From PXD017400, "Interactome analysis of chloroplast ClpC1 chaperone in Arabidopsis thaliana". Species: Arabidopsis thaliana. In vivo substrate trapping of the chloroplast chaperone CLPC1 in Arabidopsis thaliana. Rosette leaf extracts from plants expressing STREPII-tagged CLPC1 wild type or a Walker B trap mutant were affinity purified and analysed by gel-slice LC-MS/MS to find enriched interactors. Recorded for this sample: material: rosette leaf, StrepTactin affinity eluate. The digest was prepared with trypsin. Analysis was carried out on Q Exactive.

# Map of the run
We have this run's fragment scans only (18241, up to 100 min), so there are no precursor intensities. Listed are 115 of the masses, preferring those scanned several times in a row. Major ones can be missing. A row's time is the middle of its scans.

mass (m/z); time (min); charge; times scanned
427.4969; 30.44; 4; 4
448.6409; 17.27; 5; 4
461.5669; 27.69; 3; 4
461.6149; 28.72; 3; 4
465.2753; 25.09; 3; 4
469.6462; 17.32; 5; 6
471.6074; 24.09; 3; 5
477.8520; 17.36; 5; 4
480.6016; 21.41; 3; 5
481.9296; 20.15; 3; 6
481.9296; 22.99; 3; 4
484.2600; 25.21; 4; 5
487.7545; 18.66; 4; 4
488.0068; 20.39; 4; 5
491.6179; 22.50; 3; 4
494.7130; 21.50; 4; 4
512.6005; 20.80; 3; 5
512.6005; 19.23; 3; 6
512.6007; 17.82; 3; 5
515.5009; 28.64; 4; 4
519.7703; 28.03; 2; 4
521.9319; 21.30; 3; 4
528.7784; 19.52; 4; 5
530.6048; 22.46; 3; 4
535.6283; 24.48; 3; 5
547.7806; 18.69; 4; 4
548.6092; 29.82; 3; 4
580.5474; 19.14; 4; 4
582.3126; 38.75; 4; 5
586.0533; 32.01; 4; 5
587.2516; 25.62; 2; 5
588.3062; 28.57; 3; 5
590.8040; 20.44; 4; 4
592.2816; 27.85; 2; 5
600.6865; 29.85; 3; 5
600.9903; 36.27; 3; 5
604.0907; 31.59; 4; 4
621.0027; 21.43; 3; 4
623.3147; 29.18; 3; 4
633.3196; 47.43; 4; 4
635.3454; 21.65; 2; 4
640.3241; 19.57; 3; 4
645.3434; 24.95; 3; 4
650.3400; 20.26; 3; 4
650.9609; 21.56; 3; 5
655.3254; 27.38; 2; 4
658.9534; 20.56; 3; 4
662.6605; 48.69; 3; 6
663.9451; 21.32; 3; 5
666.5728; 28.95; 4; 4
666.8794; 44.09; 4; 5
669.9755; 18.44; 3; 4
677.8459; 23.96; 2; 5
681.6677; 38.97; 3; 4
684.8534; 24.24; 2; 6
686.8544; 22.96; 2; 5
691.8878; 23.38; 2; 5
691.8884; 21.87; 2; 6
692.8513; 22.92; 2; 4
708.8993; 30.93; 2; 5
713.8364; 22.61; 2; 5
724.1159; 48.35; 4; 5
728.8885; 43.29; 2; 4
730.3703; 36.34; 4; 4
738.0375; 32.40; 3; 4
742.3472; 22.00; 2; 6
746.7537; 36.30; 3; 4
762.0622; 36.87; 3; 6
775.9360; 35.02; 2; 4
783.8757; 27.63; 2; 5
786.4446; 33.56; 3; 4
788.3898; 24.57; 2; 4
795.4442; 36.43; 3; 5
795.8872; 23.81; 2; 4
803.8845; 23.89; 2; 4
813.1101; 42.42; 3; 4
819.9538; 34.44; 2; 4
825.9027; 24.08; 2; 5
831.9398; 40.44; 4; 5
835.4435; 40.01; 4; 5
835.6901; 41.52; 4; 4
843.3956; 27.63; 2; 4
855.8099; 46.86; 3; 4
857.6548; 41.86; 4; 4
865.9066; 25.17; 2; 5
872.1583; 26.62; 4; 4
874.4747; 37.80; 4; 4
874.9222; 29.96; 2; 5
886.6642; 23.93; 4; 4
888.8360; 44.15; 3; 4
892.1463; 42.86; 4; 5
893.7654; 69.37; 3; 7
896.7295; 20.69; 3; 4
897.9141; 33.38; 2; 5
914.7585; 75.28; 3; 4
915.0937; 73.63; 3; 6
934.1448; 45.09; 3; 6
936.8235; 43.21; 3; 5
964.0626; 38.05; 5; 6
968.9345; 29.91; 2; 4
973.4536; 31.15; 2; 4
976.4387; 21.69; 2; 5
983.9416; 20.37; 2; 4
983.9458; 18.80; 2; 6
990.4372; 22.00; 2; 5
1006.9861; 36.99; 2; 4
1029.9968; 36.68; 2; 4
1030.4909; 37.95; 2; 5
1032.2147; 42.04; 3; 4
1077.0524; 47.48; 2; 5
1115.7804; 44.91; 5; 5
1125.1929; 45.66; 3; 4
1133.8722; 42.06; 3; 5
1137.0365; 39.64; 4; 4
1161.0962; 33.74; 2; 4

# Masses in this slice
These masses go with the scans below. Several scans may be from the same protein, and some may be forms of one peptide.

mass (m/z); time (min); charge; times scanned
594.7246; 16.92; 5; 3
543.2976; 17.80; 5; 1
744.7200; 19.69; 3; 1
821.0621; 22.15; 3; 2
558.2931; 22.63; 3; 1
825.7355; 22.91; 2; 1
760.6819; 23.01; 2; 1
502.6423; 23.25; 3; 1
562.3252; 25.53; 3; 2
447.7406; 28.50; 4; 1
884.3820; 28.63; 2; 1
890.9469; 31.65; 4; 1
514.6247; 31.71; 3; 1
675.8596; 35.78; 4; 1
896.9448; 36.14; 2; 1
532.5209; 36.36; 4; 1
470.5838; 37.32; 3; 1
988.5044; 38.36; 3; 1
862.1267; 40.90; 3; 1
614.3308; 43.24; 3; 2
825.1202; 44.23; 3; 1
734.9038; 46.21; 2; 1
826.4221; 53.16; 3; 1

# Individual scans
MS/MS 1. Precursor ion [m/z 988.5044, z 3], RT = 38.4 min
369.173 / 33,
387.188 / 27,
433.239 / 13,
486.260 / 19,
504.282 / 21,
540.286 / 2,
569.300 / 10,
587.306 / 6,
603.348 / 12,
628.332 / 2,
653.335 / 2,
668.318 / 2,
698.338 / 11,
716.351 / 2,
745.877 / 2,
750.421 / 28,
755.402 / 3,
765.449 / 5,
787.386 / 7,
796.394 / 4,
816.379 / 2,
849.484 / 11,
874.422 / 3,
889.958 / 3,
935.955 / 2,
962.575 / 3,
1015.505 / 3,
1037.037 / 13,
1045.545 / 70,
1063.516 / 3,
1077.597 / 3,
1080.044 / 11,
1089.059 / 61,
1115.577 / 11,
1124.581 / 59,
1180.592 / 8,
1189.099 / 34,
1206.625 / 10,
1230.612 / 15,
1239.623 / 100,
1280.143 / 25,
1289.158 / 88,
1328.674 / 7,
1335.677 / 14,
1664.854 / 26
Call: [Acetyl]-ASSVVTEASPTNLNSKEEDLVFVAGATGK
Estimated confidence: 99%
From: Protein TIC 62, chloroplastic (TIC62, Q8H0U5)
Assignments:
369.173 / 33 (?),
387.188 / 27 (b4),
433.239 / 13 (y5),
486.260 / 19 (b5),
504.282 / 21 (y6),
540.286 / 2 (?),
569.300 / 10 (b6-H2O),
587.306 / 6 (b6),
603.348 / 12 (y7),
628.332 / 2 (?),
653.335 / 2 (?),
668.318 / 2 (?),
698.338 / 11 (b7-H2O),
716.351 / 2 (b7),
745.877 / 2 (?),
750.421 / 28 (y8),
755.402 / 3 (?),
765.449 / 5 (?),
787.386 / 7 (b8),
796.394 / 4 (?),
816.379 / 2 (?),
849.484 / 11 (y9),
874.422 / 3 (b9),
889.958 / 3 (?),
935.955 / 2 (?),
962.575 / 3 (y10),
1015.505 / 3 (?),
1037.037 / 13 (y20-NH3 2+),
1045.545 / 70 (y20 2+),
1063.516 / 3 (?),
1077.597 / 3 (y11),
1080.044 / 11 (y21-H2O 2+),
1089.059 / 61 (y21 2+),
1115.577 / 11 (y22-H2O 2+),
1124.581 / 59 (y22 2+),
1180.592 / 8 (y23-NH3 2+),
1189.099 / 34 (y23 2+),
1206.625 / 10 (?),
1230.612 / 15 (b23 2+),
1239.623 / 100 (y24 2+),
1280.143 / 25 (y25-H2O 2+),
1289.158 / 88 (y25 2+),
1328.674 / 7 (?),
1335.677 / 14 (y13),
1664.854 / 26 (y16)

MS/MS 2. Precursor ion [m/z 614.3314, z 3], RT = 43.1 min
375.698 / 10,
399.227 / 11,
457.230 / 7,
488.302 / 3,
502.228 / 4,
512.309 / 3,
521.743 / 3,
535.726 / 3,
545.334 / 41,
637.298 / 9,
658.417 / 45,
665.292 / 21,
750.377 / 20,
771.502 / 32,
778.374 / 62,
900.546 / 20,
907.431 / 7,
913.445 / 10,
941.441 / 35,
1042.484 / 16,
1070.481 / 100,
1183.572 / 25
Call: SEREYLYEILGEVIK
Estimated confidence: 99%
From: 2-isopropylmalate synthase 1, chloroplastic (IPMS1, Q9LPR4) (or a close relative)
Assignments:
375.698 / 10 (?),
399.227 / 11 (int LGEV),
457.230 / 7 (?),
488.302 / 3 (?),
502.228 / 4 (b4),
512.309 / 3 (?),
521.743 / 3 (?),
535.726 / 3 (?),
545.334 / 41 (y5),
637.298 / 9 (a5),
658.417 / 45 (y6),
665.292 / 21 (b5),
750.377 / 20 (a6),
771.502 / 32 (y7),
778.374 / 62 (b6),
900.546 / 20 (y8),
907.431 / 7 (?),
913.445 / 10 (a7),
941.441 / 35 (b7),
1042.484 / 16 (a8),
1070.481 / 100 (b8),
1183.572 / 25 (b9)

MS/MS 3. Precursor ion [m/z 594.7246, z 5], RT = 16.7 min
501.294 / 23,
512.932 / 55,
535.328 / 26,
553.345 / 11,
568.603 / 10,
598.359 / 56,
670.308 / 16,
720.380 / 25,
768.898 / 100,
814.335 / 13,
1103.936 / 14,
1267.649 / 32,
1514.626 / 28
Call: EVKPVPTKPVTQEPTAPKEDEAPPKEK
Estimated confidence: 60%
From: Protein TIC 62, chloroplastic (TIC62, Q8H0U5), if the peptide is right
Assignments:
501.294 / 23 (y4),
512.932 / 55 (y14 3+),
535.328 / 26 (b5-H2O),
553.345 / 11 (b5),
568.603 / 10 (?),
598.359 / 56 (y5),
670.308 / 16 (int PKEDEA),
720.380 / 25 (y13 2+),
768.898 / 100 (y14 2+),
814.335 / 13 (?),
1103.936 / 14 (?),
1267.649 / 32 (y11),
1514.626 / 28 (?)

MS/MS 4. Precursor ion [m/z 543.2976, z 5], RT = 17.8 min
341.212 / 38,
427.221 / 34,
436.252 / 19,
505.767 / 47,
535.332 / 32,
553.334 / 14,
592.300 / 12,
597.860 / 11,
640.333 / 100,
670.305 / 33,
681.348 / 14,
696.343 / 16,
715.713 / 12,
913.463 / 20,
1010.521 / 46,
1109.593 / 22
Call: EVKPVPTKPVTQEPTAPKEDEAPPK
Estimated confidence: 60%
From: Protein TIC 62, chloroplastic (TIC62, Q8H0U5), if the peptide is right
Assignments:
341.212 / 38 (y3),
427.221 / 34 (y12 3+),
436.252 / 19 (b4-H2O),
505.767 / 47 (y9 2+),
535.332 / 32 (b5-H2O),
553.334 / 14 (b5),
592.300 / 12 (?),
597.860 / 11 (?),
640.333 / 100 (y12 2+),
670.305 / 33 (int PKEDEA),
681.348 / 14 (?),
696.343 / 16 (y13-NH3 2+),
715.713 / 12 (?),
913.463 / 20 (y8),
1010.521 / 46 (y9),
1109.593 / 22 (?)

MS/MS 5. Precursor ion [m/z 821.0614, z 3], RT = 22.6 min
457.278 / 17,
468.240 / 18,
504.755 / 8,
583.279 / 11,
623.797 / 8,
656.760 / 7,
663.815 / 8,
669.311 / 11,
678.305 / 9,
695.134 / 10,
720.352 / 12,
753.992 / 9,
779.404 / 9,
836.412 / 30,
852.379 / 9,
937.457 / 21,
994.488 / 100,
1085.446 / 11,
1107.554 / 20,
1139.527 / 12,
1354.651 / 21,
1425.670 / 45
Call: LADADGKEHVAC[Carbamidomethyl]SIGTGPVDSAYK
Estimated confidence: 90%
From: 2-isopropylmalate synthase 1, chloroplastic (IPMS1, Q9LPR4)
Assignments:
457.278 / 17 (?),
468.240 / 18 (y4),
504.755 / 8 (?),
583.279 / 11 (y5),
623.797 / 8 (?),
656.760 / 7 (?),
663.815 / 8 (?),
669.311 / 11 (y13-NH3 2+),
678.305 / 9 (?),
695.134 / 10 (?),
720.352 / 12 (?),
753.992 / 9 (?),
779.404 / 9 (y7),
836.412 / 30 (y8),
852.379 / 9 (?),
937.457 / 21 (y9),
994.488 / 100 (y10),
1085.446 / 11 (?),
1107.554 / 20 (b11),
1139.527 / 12 (?),
1354.651 / 21 (y13),
1425.670 / 45 (y14)

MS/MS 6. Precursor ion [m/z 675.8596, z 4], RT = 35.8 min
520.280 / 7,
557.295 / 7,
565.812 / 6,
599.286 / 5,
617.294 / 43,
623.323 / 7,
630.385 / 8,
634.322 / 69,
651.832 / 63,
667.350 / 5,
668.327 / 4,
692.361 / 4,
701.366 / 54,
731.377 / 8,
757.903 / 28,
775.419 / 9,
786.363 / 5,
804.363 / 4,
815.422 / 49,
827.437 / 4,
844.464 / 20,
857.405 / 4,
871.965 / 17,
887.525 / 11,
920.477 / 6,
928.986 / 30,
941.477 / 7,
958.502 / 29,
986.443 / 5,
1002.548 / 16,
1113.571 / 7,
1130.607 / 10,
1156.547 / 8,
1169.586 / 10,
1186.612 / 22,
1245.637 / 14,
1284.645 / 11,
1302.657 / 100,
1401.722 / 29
Call: KYLDNPLNIDLVGDQDEKLAEGIK
Estimated confidence: 99%
From: DEAD-box ATP-dependent RNA helicase 3, chloroplastic (RH3, Q8L7S8)
Assignments:
520.280 / 7 (b4),
557.295 / 7 (y10-NH3 2+),
565.812 / 6 (y10 2+),
599.286 / 5 (?),
617.294 / 43 (b5-NH3),
623.323 / 7 (y11 2+),
630.385 / 8 (y6),
634.322 / 69 (b5),
651.832 / 63 (y12 2+),
667.350 / 5 (?),
668.327 / 4 (?),
692.361 / 4 (y13-H2O 2+),
701.366 / 54 (y13 2+),
731.377 / 8 (b6),
757.903 / 28 (y14 2+),
775.419 / 9 (?),
786.363 / 5 (?),
804.363 / 4 (?),
815.422 / 49 (y15 2+),
827.437 / 4 (b7-NH3),
844.464 / 20 (b7),
857.405 / 4 (?),
871.965 / 17 (y16 2+),
887.525 / 11 (y8),
920.477 / 6 (y17-NH3 2+),
928.986 / 30 (y17 2+),
941.477 / 7 (b8-NH3),
958.502 / 29 (b8),
986.443 / 5 (?),
1002.548 / 16 (y9),
1113.571 / 7 (y10-NH3),
1130.607 / 10 (y10),
1156.547 / 8 (?),
1169.586 / 10 (b10-NH3),
1186.612 / 22 (b10),
1245.637 / 14 (y11),
1284.645 / 11 (y12-H2O),
1302.657 / 100 (y12),
1401.722 / 29 (y13)

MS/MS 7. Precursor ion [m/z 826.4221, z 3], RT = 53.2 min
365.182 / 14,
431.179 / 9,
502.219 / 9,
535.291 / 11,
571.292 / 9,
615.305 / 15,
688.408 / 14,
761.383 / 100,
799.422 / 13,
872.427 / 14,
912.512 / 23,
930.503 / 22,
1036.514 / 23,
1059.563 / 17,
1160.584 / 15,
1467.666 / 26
Call: VTDADIIALVSDEVFQPEAVW[Dioxidation]K
Estimated confidence: 30%
Lower-ranked matches: VTDADLIALVSDEVFQPEAVW[Dioxidation]K 10%
The I/L forms fit the peaks equally well.
From: 2-isopropylmalate synthase 1, chloroplastic (IPMS1, Q9LPR4) (or a close relative), if the peptide is right
Assignments for the first candidate:
365.182 / 14 (y2),
431.179 / 9 (int VSDE),
502.219 / 9 (b5),
535.291 / 11 (y4),
571.292 / 9 (?),
615.305 / 15 (b6),
688.408 / 14 (?),
761.383 / 100 (y6),
799.422 / 13 (b8),
872.427 / 14 (y7-NH3),
912.512 / 23 (b9),
930.503 / 22 (?),
1036.514 / 23 (y8),
1059.563 / 17 (?),
1160.584 / 15 (?),
1467.666 / 26 (?)

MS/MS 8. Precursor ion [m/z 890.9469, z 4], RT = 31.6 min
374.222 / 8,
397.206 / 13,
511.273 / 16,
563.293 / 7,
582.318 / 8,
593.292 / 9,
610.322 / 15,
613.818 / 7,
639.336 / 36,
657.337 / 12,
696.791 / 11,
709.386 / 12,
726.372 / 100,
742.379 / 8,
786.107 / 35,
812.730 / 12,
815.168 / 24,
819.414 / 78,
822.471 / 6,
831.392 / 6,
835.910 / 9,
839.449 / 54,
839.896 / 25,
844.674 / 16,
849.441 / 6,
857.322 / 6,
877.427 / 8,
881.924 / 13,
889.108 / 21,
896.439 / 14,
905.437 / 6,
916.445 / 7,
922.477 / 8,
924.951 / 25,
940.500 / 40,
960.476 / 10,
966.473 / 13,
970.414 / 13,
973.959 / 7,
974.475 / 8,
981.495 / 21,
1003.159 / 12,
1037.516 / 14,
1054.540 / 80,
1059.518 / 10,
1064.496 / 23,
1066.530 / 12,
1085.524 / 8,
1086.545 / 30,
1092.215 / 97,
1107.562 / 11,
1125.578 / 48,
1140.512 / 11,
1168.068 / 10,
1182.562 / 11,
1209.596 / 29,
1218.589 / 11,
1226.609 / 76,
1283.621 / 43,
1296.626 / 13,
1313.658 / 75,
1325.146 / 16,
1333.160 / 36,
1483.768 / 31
Call: no reliable match

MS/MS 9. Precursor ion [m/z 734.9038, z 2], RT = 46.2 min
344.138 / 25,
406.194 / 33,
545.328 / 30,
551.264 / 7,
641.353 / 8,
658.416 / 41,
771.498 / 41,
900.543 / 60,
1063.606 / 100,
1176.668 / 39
Against scan 2, this peptide measures about 372.18 Da lighter. Shared peaks include that scan's y5, y6, y7 and y8. Shifted by that mass: scan 2's b6 to 406.194 (b3 here).
Call: EYLYEILGEVIK
Estimated confidence: 99%
From: 2-isopropylmalate synthase 1, chloroplastic (IPMS1, Q9LPR4) (or a close relative)
Assignments:
344.138 / 25 (?),
406.194 / 33 (b3),
545.328 / 30 (y5),
551.264 / 7 (?),
641.353 / 8 (?),
658.416 / 41 (y6),
771.498 / 41 (y7),
900.543 / 60 (y8),
1063.606 / 100 (y9),
1176.668 / 39 (y10)

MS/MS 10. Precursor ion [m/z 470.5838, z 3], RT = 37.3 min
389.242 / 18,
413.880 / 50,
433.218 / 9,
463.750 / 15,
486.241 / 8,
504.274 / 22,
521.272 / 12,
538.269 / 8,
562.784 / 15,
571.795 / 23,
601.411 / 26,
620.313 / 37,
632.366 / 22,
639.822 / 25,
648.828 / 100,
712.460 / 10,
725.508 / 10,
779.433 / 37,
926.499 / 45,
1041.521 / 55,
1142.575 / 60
Call: IGPTDFFKDLEK
Estimated confidence: 99%
From: Uncharacterized protein T8L23.23 (T8L23.23, Q9FVS7)
Assignments:
389.242 / 18 (y3),
413.880 / 50 (y10 3+),
433.218 / 9 (?),
463.750 / 15 (y7 2+),
486.241 / 8 (?),
504.274 / 22 (y4),
521.272 / 12 (y8 2+),
538.269 / 8 (int DFFK),
562.784 / 15 (y9-H2O 2+),
571.795 / 23 (y9 2+),
601.411 / 26 (?),
620.313 / 37 (y10 2+),
632.366 / 22 (y5),
639.822 / 25 (y11-H2O 2+),
648.828 / 100 (y11 2+),
712.460 / 10 (?),
725.508 / 10 (?),
779.433 / 37 (y6),
926.499 / 45 (y7),
1041.521 / 55 (y8),
1142.575 / 60 (y9)

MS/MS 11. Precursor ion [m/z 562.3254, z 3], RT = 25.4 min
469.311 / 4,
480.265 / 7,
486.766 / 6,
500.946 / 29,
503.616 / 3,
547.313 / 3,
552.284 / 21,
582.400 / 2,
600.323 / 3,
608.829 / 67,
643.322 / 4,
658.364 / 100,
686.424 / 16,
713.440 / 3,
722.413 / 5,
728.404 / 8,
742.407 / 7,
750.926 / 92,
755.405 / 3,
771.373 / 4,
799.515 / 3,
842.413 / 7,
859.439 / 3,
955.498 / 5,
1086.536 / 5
Call: none found

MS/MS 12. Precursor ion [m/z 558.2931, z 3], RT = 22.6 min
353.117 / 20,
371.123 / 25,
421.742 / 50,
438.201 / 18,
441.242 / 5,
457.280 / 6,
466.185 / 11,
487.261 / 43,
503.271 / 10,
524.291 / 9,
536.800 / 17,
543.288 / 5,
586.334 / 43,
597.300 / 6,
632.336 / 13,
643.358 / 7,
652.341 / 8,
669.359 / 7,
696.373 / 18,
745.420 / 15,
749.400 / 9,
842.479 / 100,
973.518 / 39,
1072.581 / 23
Call: EGDSLVVMPNKEQVK
Estimated confidence: 90%
From: Eukaryotic peptide chain release factor GTP-binding subunit (AN1_LOCUS1942, A0A654EFW0)
Assignments:
353.117 / 20 (?),
371.123 / 25 (b4-H2O),
421.742 / 50 (y7 2+),
438.201 / 18 (?),
441.242 / 5 (?),
457.280 / 6 (?),
466.185 / 11 (?),
487.261 / 43 (y8 2+),
503.271 / 10 (?),
524.291 / 9 (?),
536.800 / 17 (y9 2+),
543.288 / 5 (?),
586.334 / 43 (y10 2+),
597.300 / 6 (int PNKEQ),
632.336 / 13 (?),
643.358 / 7 (?),
652.341 / 8 (?),
669.359 / 7 (?),
696.373 / 18 (int PNKEQV),
745.420 / 15 (y6),
749.400 / 9 (?),
842.479 / 100 (y7),
973.518 / 39 (y8),
1072.581 / 23 (y9)

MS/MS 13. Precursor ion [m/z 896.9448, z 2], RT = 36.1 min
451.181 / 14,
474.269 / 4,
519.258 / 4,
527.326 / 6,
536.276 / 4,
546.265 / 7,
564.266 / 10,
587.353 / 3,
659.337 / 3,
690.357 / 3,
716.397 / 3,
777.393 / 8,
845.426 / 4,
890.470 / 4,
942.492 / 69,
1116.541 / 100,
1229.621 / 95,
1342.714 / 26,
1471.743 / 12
Call: GTYEIIC[Propionamide]PEEIGLER
Estimated confidence: 90%
From: 2-isopropylmalate synthase 1, chloroplastic (IPMS1, Q9LPR4)
Assignments:
451.181 / 14 (b4),
474.269 / 4 (y4),
519.258 / 4 (?),
527.326 / 6 (?),
536.276 / 4 (a5),
546.265 / 7 (b5-H2O),
564.266 / 10 (b5),
587.353 / 3 (y5),
659.337 / 3 (b6-H2O),
690.357 / 3 (?),
716.397 / 3 (y6),
777.393 / 8 (?),
845.426 / 4 (?),
890.470 / 4 (?),
942.492 / 69 (y8),
1116.541 / 100 (y9),
1229.621 / 95 (y10),
1342.714 / 26 (y11),
1471.743 / 12 (y12)

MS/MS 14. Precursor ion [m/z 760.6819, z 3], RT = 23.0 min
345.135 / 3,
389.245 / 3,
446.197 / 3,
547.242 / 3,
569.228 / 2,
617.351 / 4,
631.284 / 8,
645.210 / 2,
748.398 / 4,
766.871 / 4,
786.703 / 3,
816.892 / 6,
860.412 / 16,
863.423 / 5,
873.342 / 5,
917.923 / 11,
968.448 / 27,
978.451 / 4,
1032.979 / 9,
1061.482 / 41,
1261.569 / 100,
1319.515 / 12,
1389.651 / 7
Call: SAGETDSTAAKPADDDMVELEK
Estimated confidence: 99%
From: CLP protease regulatory subunit CLPX1, mitochondrial (CLPX1, Q9FK07)
Assignments:
345.135 / 3 (b4),
389.245 / 3 (y3),
446.197 / 3 (b5),
547.242 / 3 (y9 2+),
569.228 / 2 (?),
617.351 / 4 (y5),
631.284 / 8 (y11 2+),
645.210 / 2 (?),
748.398 / 4 (y6),
766.871 / 4 (?),
786.703 / 3 (?),
816.892 / 6 (y15 2+),
860.412 / 16 (y16 2+),
863.423 / 5 (y7),
873.342 / 5 (?),
917.923 / 11 (y17 2+),
968.448 / 27 (y18 2+),
978.451 / 4 (y8),
1032.979 / 9 (y19 2+),
1061.482 / 41 (y20 2+),
1261.569 / 100 (y11),
1319.515 / 12 (?),
1389.651 / 7 (y12)

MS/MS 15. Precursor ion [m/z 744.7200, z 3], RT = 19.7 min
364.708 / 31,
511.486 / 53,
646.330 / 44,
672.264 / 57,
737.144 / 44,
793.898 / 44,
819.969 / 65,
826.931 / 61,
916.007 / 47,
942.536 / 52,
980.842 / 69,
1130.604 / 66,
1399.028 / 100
Call: ASSSSSSPIQAVSTPAKPETATK
Estimated confidence: 60%
From: Assimilatory sulfite reductase (ferredoxin), chloroplastic (SIR, Q9LZ66), if the peptide is right
Assignments:
364.708 / 31 (?),
511.486 / 53 (?),
646.330 / 44 (y6),
672.264 / 57 (?),
737.144 / 44 (?),
793.898 / 44 (b17 2+),
819.969 / 65 (y16 2+),
826.931 / 61 (?),
916.007 / 47 (?),
942.536 / 52 (y9),
980.842 / 69 (?),
1130.604 / 66 (y11),
1399.028 / 100 (?)

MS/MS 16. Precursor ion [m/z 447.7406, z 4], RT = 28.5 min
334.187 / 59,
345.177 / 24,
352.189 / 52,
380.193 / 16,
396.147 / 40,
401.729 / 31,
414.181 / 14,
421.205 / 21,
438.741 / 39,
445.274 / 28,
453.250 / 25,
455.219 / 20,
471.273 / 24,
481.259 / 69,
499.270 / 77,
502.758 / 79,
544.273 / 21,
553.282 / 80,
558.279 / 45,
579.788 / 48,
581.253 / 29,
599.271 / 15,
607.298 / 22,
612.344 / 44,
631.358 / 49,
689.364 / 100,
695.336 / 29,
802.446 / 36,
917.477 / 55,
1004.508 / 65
Call: IHTFIATSDIHLEYK
Estimated confidence: 98%
From: 2-isopropylmalate synthase 1, chloroplastic (IPMS1, Q9LPR4)
Assignments:
334.187 / 59 (b3-H2O),
345.177 / 24 (?),
352.189 / 52 (?),
380.193 / 16 (int HLE),
396.147 / 40 (?),
401.729 / 31 (y6 2+),
414.181 / 14 (?),
421.205 / 21 (y3-H2O),
438.741 / 39 (?),
445.274 / 28 (?),
453.250 / 25 (?),
455.219 / 20 (?),
471.273 / 24 (a4),
481.259 / 69 (b4-H2O),
499.270 / 77 (b4),
502.758 / 79 (y8 2+),
544.273 / 21 (y9-H2O 2+),
553.282 / 80 (y9 2+),
558.279 / 45 (?),
579.788 / 48 (?),
581.253 / 29 (?),
599.271 / 15 (?),
607.298 / 22 (?),
612.344 / 44 (?),
631.358 / 49 (?),
689.364 / 100 (y5),
695.336 / 29 (?),
802.446 / 36 (y6),
917.477 / 55 (y7),
1004.508 / 65 (y8)

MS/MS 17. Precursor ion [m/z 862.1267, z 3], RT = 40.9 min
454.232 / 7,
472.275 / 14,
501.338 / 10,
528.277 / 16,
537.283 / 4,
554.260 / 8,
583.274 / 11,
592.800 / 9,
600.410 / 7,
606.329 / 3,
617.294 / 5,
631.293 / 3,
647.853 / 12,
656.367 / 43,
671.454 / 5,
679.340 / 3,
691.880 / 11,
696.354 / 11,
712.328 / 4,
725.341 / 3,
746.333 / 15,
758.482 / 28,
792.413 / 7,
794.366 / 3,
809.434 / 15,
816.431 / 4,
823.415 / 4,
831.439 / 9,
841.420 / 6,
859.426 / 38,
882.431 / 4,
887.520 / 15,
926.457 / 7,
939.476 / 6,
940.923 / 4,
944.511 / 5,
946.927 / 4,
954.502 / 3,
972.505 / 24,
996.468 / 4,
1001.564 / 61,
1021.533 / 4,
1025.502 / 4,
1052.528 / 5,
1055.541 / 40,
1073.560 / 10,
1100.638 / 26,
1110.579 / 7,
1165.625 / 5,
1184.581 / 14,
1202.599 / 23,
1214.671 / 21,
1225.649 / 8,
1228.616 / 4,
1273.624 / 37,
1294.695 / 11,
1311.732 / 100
Call: YPLNEELLTEAPNVNESAVQLIK
Estimated confidence: 98%
From: Assimilatory sulfite reductase (ferredoxin), chloroplastic (SIR, Q9LZ66)
Assignments:
454.232 / 7 (int PLNE),
472.275 / 14 (?),
501.338 / 10 (y4),
528.277 / 16 (?),
537.283 / 4 (?),
554.260 / 8 (int PNVNE),
583.274 / 11 (int PLNEE),
592.800 / 9 (?),
600.410 / 7 (y5),
606.329 / 3 (?),
617.294 / 5 (b5),
631.293 / 3 (?),
647.853 / 12 (y12-NH3 2+),
656.367 / 43 (y12 2+),
671.454 / 5 (y6),
679.340 / 3 (?),
691.880 / 11 (y13 2+),
696.354 / 11 (int PLNEEL),
712.328 / 4 (?),
725.341 / 3 (?),
746.333 / 15 (b6),
758.482 / 28 (y7),
792.413 / 7 (?),
794.366 / 3 (?),
809.434 / 15 (?),
816.431 / 4 (?),
823.415 / 4 (?),
831.439 / 9 (?),
841.420 / 6 (b7-H2O),
859.426 / 38 (b7),
882.431 / 4 (?),
887.520 / 15 (y8),
926.457 / 7 (?),
939.476 / 6 (?),
940.923 / 4 (?),
944.511 / 5 (a8),
946.927 / 4 (?),
954.502 / 3 (b8-H2O),
972.505 / 24 (b8),
996.468 / 4 (?),
1001.564 / 61 (y9),
1021.533 / 4 (?),
1025.502 / 4 (?),
1052.528 / 5 (?),
1055.541 / 40 (b9-H2O),
1073.560 / 10 (b9),
1100.638 / 26 (y10),
1110.579 / 7 (?),
1165.625 / 5 (?),
1184.581 / 14 (b10-H2O),
1202.599 / 23 (b10),
1214.671 / 21 (y11),
1225.649 / 8 (?),
1228.616 / 4 (?),
1273.624 / 37 (b11),
1294.695 / 11 (y12-NH3),
1311.732 / 100 (y12)

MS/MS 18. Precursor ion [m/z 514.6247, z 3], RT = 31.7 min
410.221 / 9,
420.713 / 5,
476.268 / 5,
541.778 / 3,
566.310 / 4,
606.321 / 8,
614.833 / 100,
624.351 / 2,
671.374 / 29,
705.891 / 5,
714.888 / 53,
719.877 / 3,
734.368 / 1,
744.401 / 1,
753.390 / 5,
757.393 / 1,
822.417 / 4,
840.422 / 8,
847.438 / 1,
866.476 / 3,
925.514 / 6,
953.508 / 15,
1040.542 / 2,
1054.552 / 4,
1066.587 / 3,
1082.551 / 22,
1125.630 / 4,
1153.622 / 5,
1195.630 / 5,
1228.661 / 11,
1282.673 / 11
Call: LSLPQRLEESLEK
Estimated confidence: 99%
From: DEAD-box ATP-dependent RNA helicase 3, chloroplastic (RH3, Q8L7S8)
Assignments:
410.221 / 9 (y10 3+),
420.713 / 5 (?),
476.268 / 5 (y4),
541.778 / 3 (?),
566.310 / 4 (y9 2+),
606.321 / 8 (y10-NH3 2+),
614.833 / 100 (y10 2+),
624.351 / 2 (int PQRLE),
671.374 / 29 (y11 2+),
705.891 / 5 (y12-H2O 2+),
714.888 / 53 (y12 2+),
719.877 / 3 (?),
734.368 / 1 (y6),
744.401 / 1 (?),
753.390 / 5 (int PQRLEE),
757.393 / 1 (?),
822.417 / 4 (?),
840.422 / 8 (?),
847.438 / 1 (y7),
866.476 / 3 (?),
925.514 / 6 (?),
953.508 / 15 (?),
1040.542 / 2 (?),
1054.552 / 4 (?),
1066.587 / 3 (b9),
1082.551 / 22 (?),
1125.630 / 4 (a10),
1153.622 / 5 (b10),
1195.630 / 5 (?),
1228.661 / 11 (y10),
1282.673 / 11 (?)

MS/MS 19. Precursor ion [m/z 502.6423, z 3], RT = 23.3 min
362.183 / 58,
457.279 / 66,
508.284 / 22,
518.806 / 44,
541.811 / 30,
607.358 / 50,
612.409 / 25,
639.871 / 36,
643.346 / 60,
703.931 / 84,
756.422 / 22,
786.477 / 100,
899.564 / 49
Call: VKELHISSPILAAK
Estimated confidence: 90%
From: BTB/POZ domain-containing protein POB1 (POB1, Q9FPW6) (or a close relative)
Assignments:
362.183 / 58 (?),
457.279 / 66 (?),
508.284 / 22 (?),
518.806 / 44 (y10 2+),
541.811 / 30 (?),
607.358 / 50 (b5),
612.409 / 25 (y6),
639.871 / 36 (y12 2+),
643.346 / 60 (?),
703.931 / 84 (y13 2+),
756.422 / 22 (?),
786.477 / 100 (y8),
899.564 / 49 (y9)

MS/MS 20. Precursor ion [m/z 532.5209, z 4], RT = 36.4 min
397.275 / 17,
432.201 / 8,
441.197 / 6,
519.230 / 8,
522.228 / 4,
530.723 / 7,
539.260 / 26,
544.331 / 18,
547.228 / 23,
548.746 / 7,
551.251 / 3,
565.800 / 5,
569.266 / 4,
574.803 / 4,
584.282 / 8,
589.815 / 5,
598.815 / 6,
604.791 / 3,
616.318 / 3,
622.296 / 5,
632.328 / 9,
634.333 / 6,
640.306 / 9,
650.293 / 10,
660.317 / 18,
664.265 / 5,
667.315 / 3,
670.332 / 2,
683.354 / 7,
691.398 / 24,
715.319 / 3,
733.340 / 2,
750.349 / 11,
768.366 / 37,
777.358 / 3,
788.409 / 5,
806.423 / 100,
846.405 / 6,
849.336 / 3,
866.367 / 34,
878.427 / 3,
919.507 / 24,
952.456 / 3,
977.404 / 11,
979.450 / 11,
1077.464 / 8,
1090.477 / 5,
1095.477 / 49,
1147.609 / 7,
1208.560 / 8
Call: TQTTHAQPDDLIDFFHLK
Estimated confidence: 99%
From: Coatomer subunit beta-2 (At4g31490, Q9SV20) (or a close relative)
Assignments:
397.275 / 17 (?),
432.201 / 8 (b4),
441.197 / 6 (int PDDL),
519.230 / 8 (?),
522.228 / 4 (?),
530.723 / 7 (?),
539.260 / 26 (?),
544.331 / 18 (y4),
547.228 / 23 (?),
548.746 / 7 (?),
551.251 / 3 (b5-H2O),
565.800 / 5 (y9-NH3 2+),
569.266 / 4 (b5),
574.803 / 4 (?),
584.282 / 8 (?),
589.815 / 5 (?),
598.815 / 6 (?),
604.791 / 3 (b11 2+),
616.318 / 3 (?),
622.296 / 5 (b6-H2O),
632.328 / 9 (?),
634.333 / 6 (?),
640.306 / 9 (b6),
650.293 / 10 (?),
660.317 / 18 (?),
664.265 / 5 (?),
667.315 / 3 (?),
670.332 / 2 (?),
683.354 / 7 (?),
691.398 / 24 (y5),
715.319 / 3 (?),
733.340 / 2 (?),
750.349 / 11 (b7-H2O),
768.366 / 37 (b7),
777.358 / 3 (?),
788.409 / 5 (y6-H2O),
806.423 / 100 (y6),
846.405 / 6 (?),
849.336 / 3 (?),
866.367 / 34 (?),
878.427 / 3 (?),
919.507 / 24 (y7),
952.456 / 3 (?),
977.404 / 11 (?),
979.450 / 11 (?),
1077.464 / 8 (b10-H2O),
1090.477 / 5 (?),
1095.477 / 49 (b10),
1147.609 / 7 (y9),
1208.560 / 8 (b11)

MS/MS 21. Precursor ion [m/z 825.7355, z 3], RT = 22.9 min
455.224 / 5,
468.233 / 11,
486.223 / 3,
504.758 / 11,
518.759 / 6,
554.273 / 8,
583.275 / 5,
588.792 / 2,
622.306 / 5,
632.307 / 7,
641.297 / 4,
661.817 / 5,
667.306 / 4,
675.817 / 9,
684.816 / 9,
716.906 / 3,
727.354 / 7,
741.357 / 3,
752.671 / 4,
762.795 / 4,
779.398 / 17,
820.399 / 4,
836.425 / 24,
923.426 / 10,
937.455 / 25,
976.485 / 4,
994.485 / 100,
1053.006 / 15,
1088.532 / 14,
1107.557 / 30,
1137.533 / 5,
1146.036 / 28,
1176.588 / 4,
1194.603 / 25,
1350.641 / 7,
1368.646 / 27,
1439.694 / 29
Against scan 5, this peptide measures about 14.02 Da heavier. Shared peaks include that scan's b11, y5, y7, y8 and y10. Moved by the same mass: that scan's y14 to 1439.694.
Call: LADADGKEHVAC[Propionamide]SIGTGPVDSAYK
Estimated confidence: 90%
From: 2-isopropylmalate synthase 1, chloroplastic (IPMS1, Q9LPR4)
Assignments:
455.224 / 5 (?),
468.233 / 11 (?),
486.223 / 3 (b5),
504.758 / 11 (?),
518.759 / 6 (b10 2+),
554.273 / 8 (b11 2+),
583.275 / 5 (y5),
588.792 / 2 (y12-H2O 2+),
622.306 / 5 (?),
632.307 / 7 (b12-H2O 2+),
641.297 / 4 (b12 2+),
661.817 / 5 (?),
667.306 / 4 (?),
675.817 / 9 (b13-H2O 2+),
684.816 / 9 (b13 2+),
716.906 / 3 (?),
727.354 / 7 (?),
741.357 / 3 (b14 2+),
752.671 / 4 (?),
762.795 / 4 (?),
779.398 / 17 (y7),
820.399 / 4 (b16 2+),
836.425 / 24 (y8),
923.426 / 10 (?),
937.455 / 25 (b9),
976.485 / 4 (y10-H2O),
994.485 / 100 (y10),
1053.006 / 15 (y20 2+),
1088.532 / 14 (y21 2+),
1107.557 / 30 (b11),
1137.533 / 5 (y22-NH3 2+),
1146.036 / 28 (y22 2+),
1176.588 / 4 (y12-H2O),
1194.603 / 25 (y12),
1350.641 / 7 (y13-H2O),
1368.646 / 27 (b13),
1439.694 / 29 (y14)

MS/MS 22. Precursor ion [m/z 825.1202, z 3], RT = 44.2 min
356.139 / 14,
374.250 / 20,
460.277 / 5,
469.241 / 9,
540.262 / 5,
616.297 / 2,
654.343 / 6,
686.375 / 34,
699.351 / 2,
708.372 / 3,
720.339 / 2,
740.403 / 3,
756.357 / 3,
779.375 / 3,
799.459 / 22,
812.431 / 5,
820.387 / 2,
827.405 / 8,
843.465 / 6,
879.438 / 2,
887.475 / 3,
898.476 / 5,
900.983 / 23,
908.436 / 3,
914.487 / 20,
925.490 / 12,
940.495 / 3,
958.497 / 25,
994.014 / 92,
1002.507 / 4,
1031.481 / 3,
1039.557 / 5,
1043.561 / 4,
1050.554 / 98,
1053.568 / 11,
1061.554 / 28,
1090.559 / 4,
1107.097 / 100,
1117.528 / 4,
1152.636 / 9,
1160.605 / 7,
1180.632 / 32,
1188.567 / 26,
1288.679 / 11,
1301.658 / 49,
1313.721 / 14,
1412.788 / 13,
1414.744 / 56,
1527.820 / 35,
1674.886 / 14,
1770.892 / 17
Call: IFLIADDRIQGAVFDLPEEIAK
Estimated confidence: 99%
From: DEAD-box ATP-dependent RNA helicase 3, chloroplastic (RH3, Q8L7S8)
Assignments:
356.139 / 14 (?),
374.250 / 20 (b3),
460.277 / 5 (y4),
469.241 / 9 (?),
540.262 / 5 (?),
616.297 / 2 (?),
654.343 / 6 (?),
686.375 / 34 (y6),
699.351 / 2 (?),
708.372 / 3 (?),
720.339 / 2 (?),
740.403 / 3 (?),
756.357 / 3 (?),
779.375 / 3 (?),
799.459 / 22 (y7),
812.431 / 5 (?),
820.387 / 2 (?),
827.405 / 8 (?),
843.465 / 6 (y15 2+),
879.438 / 2 (?),
887.475 / 3 (?),
898.476 / 5 (?),
900.983 / 23 (y16 2+),
908.436 / 3 (?),
914.487 / 20 (y8),
925.490 / 12 (?),
940.495 / 3 (?),
958.497 / 25 (y17 2+),
994.014 / 92 (y18 2+),
1002.507 / 4 (?),
1031.481 / 3 (?),
1039.557 / 5 (?),
1043.561 / 4 (?),
1050.554 / 98 (y19 2+),
1053.568 / 11 (?),
1061.554 / 28 (y9),
1090.559 / 4 (?),
1107.097 / 100 (y20 2+),
1117.528 / 4 (?),
1152.636 / 9 (?),
1160.605 / 7 (?),
1180.632 / 32 (y21 2+),
1188.567 / 26 (?),
1288.679 / 11 (y12),
1301.658 / 49 (?),
1313.721 / 14 (b12),
1412.788 / 13 (b13),
1414.744 / 56 (?),
1527.820 / 35 (?),
1674.886 / 14 (b15),
1770.892 / 17 (?)

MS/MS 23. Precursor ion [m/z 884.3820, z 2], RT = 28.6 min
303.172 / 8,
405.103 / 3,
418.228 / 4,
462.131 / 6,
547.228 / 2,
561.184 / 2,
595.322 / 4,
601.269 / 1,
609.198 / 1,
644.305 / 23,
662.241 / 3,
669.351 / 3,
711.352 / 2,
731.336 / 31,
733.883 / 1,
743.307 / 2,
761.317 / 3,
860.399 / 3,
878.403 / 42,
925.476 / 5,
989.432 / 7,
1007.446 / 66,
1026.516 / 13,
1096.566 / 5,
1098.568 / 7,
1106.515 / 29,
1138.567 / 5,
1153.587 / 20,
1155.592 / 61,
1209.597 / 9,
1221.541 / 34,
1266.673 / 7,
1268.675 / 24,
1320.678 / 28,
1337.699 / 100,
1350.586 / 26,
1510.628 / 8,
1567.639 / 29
Call: SLGC[Carbamidomethyl]EDVEFSPEDAGR
Estimated confidence: 99%
From: 2-isopropylmalate synthase 1, chloroplastic (IPMS1, Q9LPR4) (or a close relative)
Assignments:
303.172 / 8 (?),
405.103 / 3 (?),
418.228 / 4 (?),
462.131 / 6 (int GC[Carbamidomethyl]ED),
547.228 / 2 (?),
561.184 / 2 (?),
595.322 / 4 (?),
601.269 / 1 (?),
609.198 / 1 (?),
644.305 / 23 (y6),
662.241 / 3 (b6),
669.351 / 3 (?),
711.352 / 2 (?),
731.336 / 31 (y7),
733.883 / 1 (?),
743.307 / 2 (b7-H2O),
761.317 / 3 (b7),
860.399 / 3 (y8-H2O),
878.403 / 42 (y8),
925.476 / 5 (?),
989.432 / 7 (y9-H2O),
1007.446 / 66 (y9),
1026.516 / 13 (?),
1096.566 / 5 (?),
1098.568 / 7 (?),
1106.515 / 29 (y10),
1138.567 / 5 (?),
1153.587 / 20 (?),
1155.592 / 61 (?),
1209.597 / 9 (?),
1221.541 / 34 (y11),
1266.673 / 7 (?),
1268.675 / 24 (?),
1320.678 / 28 (?),
1337.699 / 100 (?),
1350.586 / 26 (y12),
1510.628 / 8 (y13),
1567.639 / 29 (y14)

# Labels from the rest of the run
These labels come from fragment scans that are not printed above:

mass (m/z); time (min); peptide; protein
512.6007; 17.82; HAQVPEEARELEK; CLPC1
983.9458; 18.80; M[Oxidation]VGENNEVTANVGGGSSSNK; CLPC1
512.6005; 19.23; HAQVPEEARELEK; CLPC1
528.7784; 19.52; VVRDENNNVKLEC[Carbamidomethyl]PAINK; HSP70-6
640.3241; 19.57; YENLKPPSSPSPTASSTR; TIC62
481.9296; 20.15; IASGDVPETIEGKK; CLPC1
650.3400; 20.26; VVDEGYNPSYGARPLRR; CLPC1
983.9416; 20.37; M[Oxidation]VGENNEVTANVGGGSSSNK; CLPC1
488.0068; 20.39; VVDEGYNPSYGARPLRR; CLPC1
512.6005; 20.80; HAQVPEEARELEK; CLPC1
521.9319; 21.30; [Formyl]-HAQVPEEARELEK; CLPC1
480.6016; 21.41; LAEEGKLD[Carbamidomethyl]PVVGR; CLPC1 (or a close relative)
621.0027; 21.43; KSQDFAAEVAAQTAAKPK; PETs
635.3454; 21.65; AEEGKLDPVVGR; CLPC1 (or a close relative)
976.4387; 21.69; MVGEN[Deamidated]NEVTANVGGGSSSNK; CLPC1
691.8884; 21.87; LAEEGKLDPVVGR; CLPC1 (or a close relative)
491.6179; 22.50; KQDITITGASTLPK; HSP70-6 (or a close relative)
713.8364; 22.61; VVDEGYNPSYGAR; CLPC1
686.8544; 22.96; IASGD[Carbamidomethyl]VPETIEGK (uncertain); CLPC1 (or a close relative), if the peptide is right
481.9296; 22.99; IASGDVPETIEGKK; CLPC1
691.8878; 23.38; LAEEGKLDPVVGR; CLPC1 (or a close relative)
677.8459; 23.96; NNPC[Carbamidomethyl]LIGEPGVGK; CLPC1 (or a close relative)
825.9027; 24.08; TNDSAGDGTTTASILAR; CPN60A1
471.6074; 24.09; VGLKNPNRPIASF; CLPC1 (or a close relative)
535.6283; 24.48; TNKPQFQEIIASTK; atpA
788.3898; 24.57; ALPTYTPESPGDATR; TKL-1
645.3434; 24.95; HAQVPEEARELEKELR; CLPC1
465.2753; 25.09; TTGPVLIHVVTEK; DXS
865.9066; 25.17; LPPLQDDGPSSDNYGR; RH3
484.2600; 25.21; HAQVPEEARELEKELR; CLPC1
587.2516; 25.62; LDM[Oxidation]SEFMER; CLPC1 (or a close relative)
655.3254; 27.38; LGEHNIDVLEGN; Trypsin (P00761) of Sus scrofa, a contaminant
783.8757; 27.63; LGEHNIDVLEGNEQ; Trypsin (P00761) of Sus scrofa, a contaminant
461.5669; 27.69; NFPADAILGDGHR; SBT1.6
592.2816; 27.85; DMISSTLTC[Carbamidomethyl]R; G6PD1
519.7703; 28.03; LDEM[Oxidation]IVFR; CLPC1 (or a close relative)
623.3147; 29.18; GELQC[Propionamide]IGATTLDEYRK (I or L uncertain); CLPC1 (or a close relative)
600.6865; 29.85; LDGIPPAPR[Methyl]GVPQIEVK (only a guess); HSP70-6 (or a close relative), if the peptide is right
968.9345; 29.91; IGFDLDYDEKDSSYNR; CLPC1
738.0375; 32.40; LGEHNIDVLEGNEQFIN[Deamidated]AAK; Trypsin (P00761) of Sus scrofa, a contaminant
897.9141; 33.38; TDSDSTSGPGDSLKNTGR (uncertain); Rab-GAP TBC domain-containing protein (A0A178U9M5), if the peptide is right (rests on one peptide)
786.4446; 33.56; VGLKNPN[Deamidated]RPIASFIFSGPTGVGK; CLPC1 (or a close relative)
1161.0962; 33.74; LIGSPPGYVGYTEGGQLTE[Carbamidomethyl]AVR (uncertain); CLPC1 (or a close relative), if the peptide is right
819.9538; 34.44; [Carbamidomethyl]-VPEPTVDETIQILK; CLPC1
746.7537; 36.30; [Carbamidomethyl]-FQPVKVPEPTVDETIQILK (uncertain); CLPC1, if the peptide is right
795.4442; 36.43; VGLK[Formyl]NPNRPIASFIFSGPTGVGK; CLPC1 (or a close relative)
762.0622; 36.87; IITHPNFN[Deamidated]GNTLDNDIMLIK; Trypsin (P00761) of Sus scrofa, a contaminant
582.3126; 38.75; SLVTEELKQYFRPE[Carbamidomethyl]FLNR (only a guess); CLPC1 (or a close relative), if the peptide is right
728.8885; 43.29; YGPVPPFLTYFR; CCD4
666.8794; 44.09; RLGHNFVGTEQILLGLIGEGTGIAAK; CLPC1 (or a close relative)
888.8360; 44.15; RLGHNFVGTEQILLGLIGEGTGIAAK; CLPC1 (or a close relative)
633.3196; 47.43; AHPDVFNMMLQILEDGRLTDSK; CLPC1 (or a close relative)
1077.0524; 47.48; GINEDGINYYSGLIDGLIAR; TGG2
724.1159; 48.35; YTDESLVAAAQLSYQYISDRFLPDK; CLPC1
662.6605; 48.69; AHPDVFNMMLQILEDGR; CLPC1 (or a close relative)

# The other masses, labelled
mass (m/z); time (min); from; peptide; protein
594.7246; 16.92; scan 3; EVKPVPTKPVTQEPTAPKEDEAPPKEK (uncertain); TIC62, if the peptide is right
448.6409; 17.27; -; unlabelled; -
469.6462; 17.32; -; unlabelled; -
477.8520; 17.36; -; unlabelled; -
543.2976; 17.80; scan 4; EVKPVPTKPVTQEPTAPKEDEAPPK (uncertain); TIC62, if the peptide is right
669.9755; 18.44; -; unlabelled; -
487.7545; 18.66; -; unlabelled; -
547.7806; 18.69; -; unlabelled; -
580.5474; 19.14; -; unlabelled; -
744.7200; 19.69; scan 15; ASSSSSSPIQAVSTPAKPETATK (uncertain); SIR, if the peptide is right
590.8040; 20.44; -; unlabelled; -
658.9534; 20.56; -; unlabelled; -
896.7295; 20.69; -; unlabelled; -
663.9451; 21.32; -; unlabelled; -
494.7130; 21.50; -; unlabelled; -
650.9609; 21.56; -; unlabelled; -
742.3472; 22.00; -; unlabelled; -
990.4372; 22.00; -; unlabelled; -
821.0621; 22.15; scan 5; LADADGKEHVAC[Carbamidomethyl]SIGTGPVDSAYK; IPMS1
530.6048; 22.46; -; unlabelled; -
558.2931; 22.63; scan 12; EGDSLVVMPNKEQVK; Eukaryotic peptide chain release factor GTP-binding subunit (A0A654EFW0)
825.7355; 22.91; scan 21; LADADGKEHVAC[Propionamide]SIGTGPVDSAYK; IPMS1
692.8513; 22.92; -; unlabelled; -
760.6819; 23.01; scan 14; SAGETDSTAAKPADDDMVELEK; CLPX1
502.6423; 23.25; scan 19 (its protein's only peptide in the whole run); VKELHISSPILAAK; POB1 (or a close relative) (rests on one peptide)
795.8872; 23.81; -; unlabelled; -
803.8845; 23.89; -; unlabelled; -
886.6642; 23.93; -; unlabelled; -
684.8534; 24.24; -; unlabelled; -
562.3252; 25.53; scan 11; unlabelled; -
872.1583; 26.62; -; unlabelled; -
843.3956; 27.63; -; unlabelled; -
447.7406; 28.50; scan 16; IHTFIATSDIHLEYK; IPMS1
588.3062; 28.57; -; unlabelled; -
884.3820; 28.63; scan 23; SLGC[Carbamidomethyl]EDVEFSPEDAGR; IPMS1 (or a close relative)
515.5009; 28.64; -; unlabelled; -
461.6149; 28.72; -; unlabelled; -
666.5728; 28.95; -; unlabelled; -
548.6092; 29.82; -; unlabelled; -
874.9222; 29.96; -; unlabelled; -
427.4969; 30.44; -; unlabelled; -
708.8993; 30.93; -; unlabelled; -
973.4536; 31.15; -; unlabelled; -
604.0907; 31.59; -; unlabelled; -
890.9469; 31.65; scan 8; unlabelled; -
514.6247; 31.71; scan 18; LSLPQRLEESLEK; RH3
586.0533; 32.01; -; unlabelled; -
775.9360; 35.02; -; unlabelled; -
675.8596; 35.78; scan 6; KYLDNPLNIDLVGDQDEKLAEGIK; RH3
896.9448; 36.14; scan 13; GTYEIIC[Propionamide]PEEIGLER; IPMS1
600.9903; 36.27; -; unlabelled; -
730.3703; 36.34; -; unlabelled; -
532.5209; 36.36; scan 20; TQTTHAQPDDLIDFFHLK; At4g31490 (or a close relative)
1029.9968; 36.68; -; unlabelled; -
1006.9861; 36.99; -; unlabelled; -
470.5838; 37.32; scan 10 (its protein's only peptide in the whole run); IGPTDFFKDLEK; T8L23.23 (rests on one peptide)
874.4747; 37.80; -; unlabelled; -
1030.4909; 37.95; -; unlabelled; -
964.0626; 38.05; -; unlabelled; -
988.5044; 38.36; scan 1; [Acetyl]-ASSVVTEASPTNLNSKEEDLVFVAGATGK; TIC62
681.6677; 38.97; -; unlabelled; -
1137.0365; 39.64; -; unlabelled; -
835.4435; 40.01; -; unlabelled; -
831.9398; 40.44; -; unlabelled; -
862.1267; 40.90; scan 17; YPLNEELLTEAPNVNESAVQLIK; SIR
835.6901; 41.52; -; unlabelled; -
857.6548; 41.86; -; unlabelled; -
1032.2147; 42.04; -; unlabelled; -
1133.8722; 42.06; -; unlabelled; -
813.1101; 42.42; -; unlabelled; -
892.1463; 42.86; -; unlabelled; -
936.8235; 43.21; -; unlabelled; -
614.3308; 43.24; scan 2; SEREYLYEILGEVIK; IPMS1 (or a close relative)
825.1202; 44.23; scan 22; IFLIADDRIQGAVFDLPEEIAK; RH3
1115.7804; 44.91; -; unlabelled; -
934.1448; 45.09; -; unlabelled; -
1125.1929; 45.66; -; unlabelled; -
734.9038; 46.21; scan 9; EYLYEILGEVIK; IPMS1 (or a close relative)
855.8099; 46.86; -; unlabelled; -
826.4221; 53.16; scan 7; VTDADIIALVSDEVFQPEAVW[Dioxidation]K (only a guess); IPMS1 (or a close relative), if the peptide is right
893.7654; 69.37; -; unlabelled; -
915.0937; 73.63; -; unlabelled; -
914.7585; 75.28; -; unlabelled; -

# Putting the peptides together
- Scans 2, 5, 9, 13, 16, 21 and 23: 6 peptides of 2-isopropylmalate synthase 1, chloroplastic (IPMS1, Q9LPR4). These scans cover residues 188-202, 223-253, 404-418 and 509-532 of its 631 residues. 3 of the peptides could also come from a close relative. Scan 7 may belong here too.
- Scans 6, 18 and 22: 3 peptides of DEAD-box ATP-dependent RNA helicase 3, chloroplastic (RH3, Q8L7S8). These scans cover residues 107-119, 303-326 and 588-609 of its 748 residues.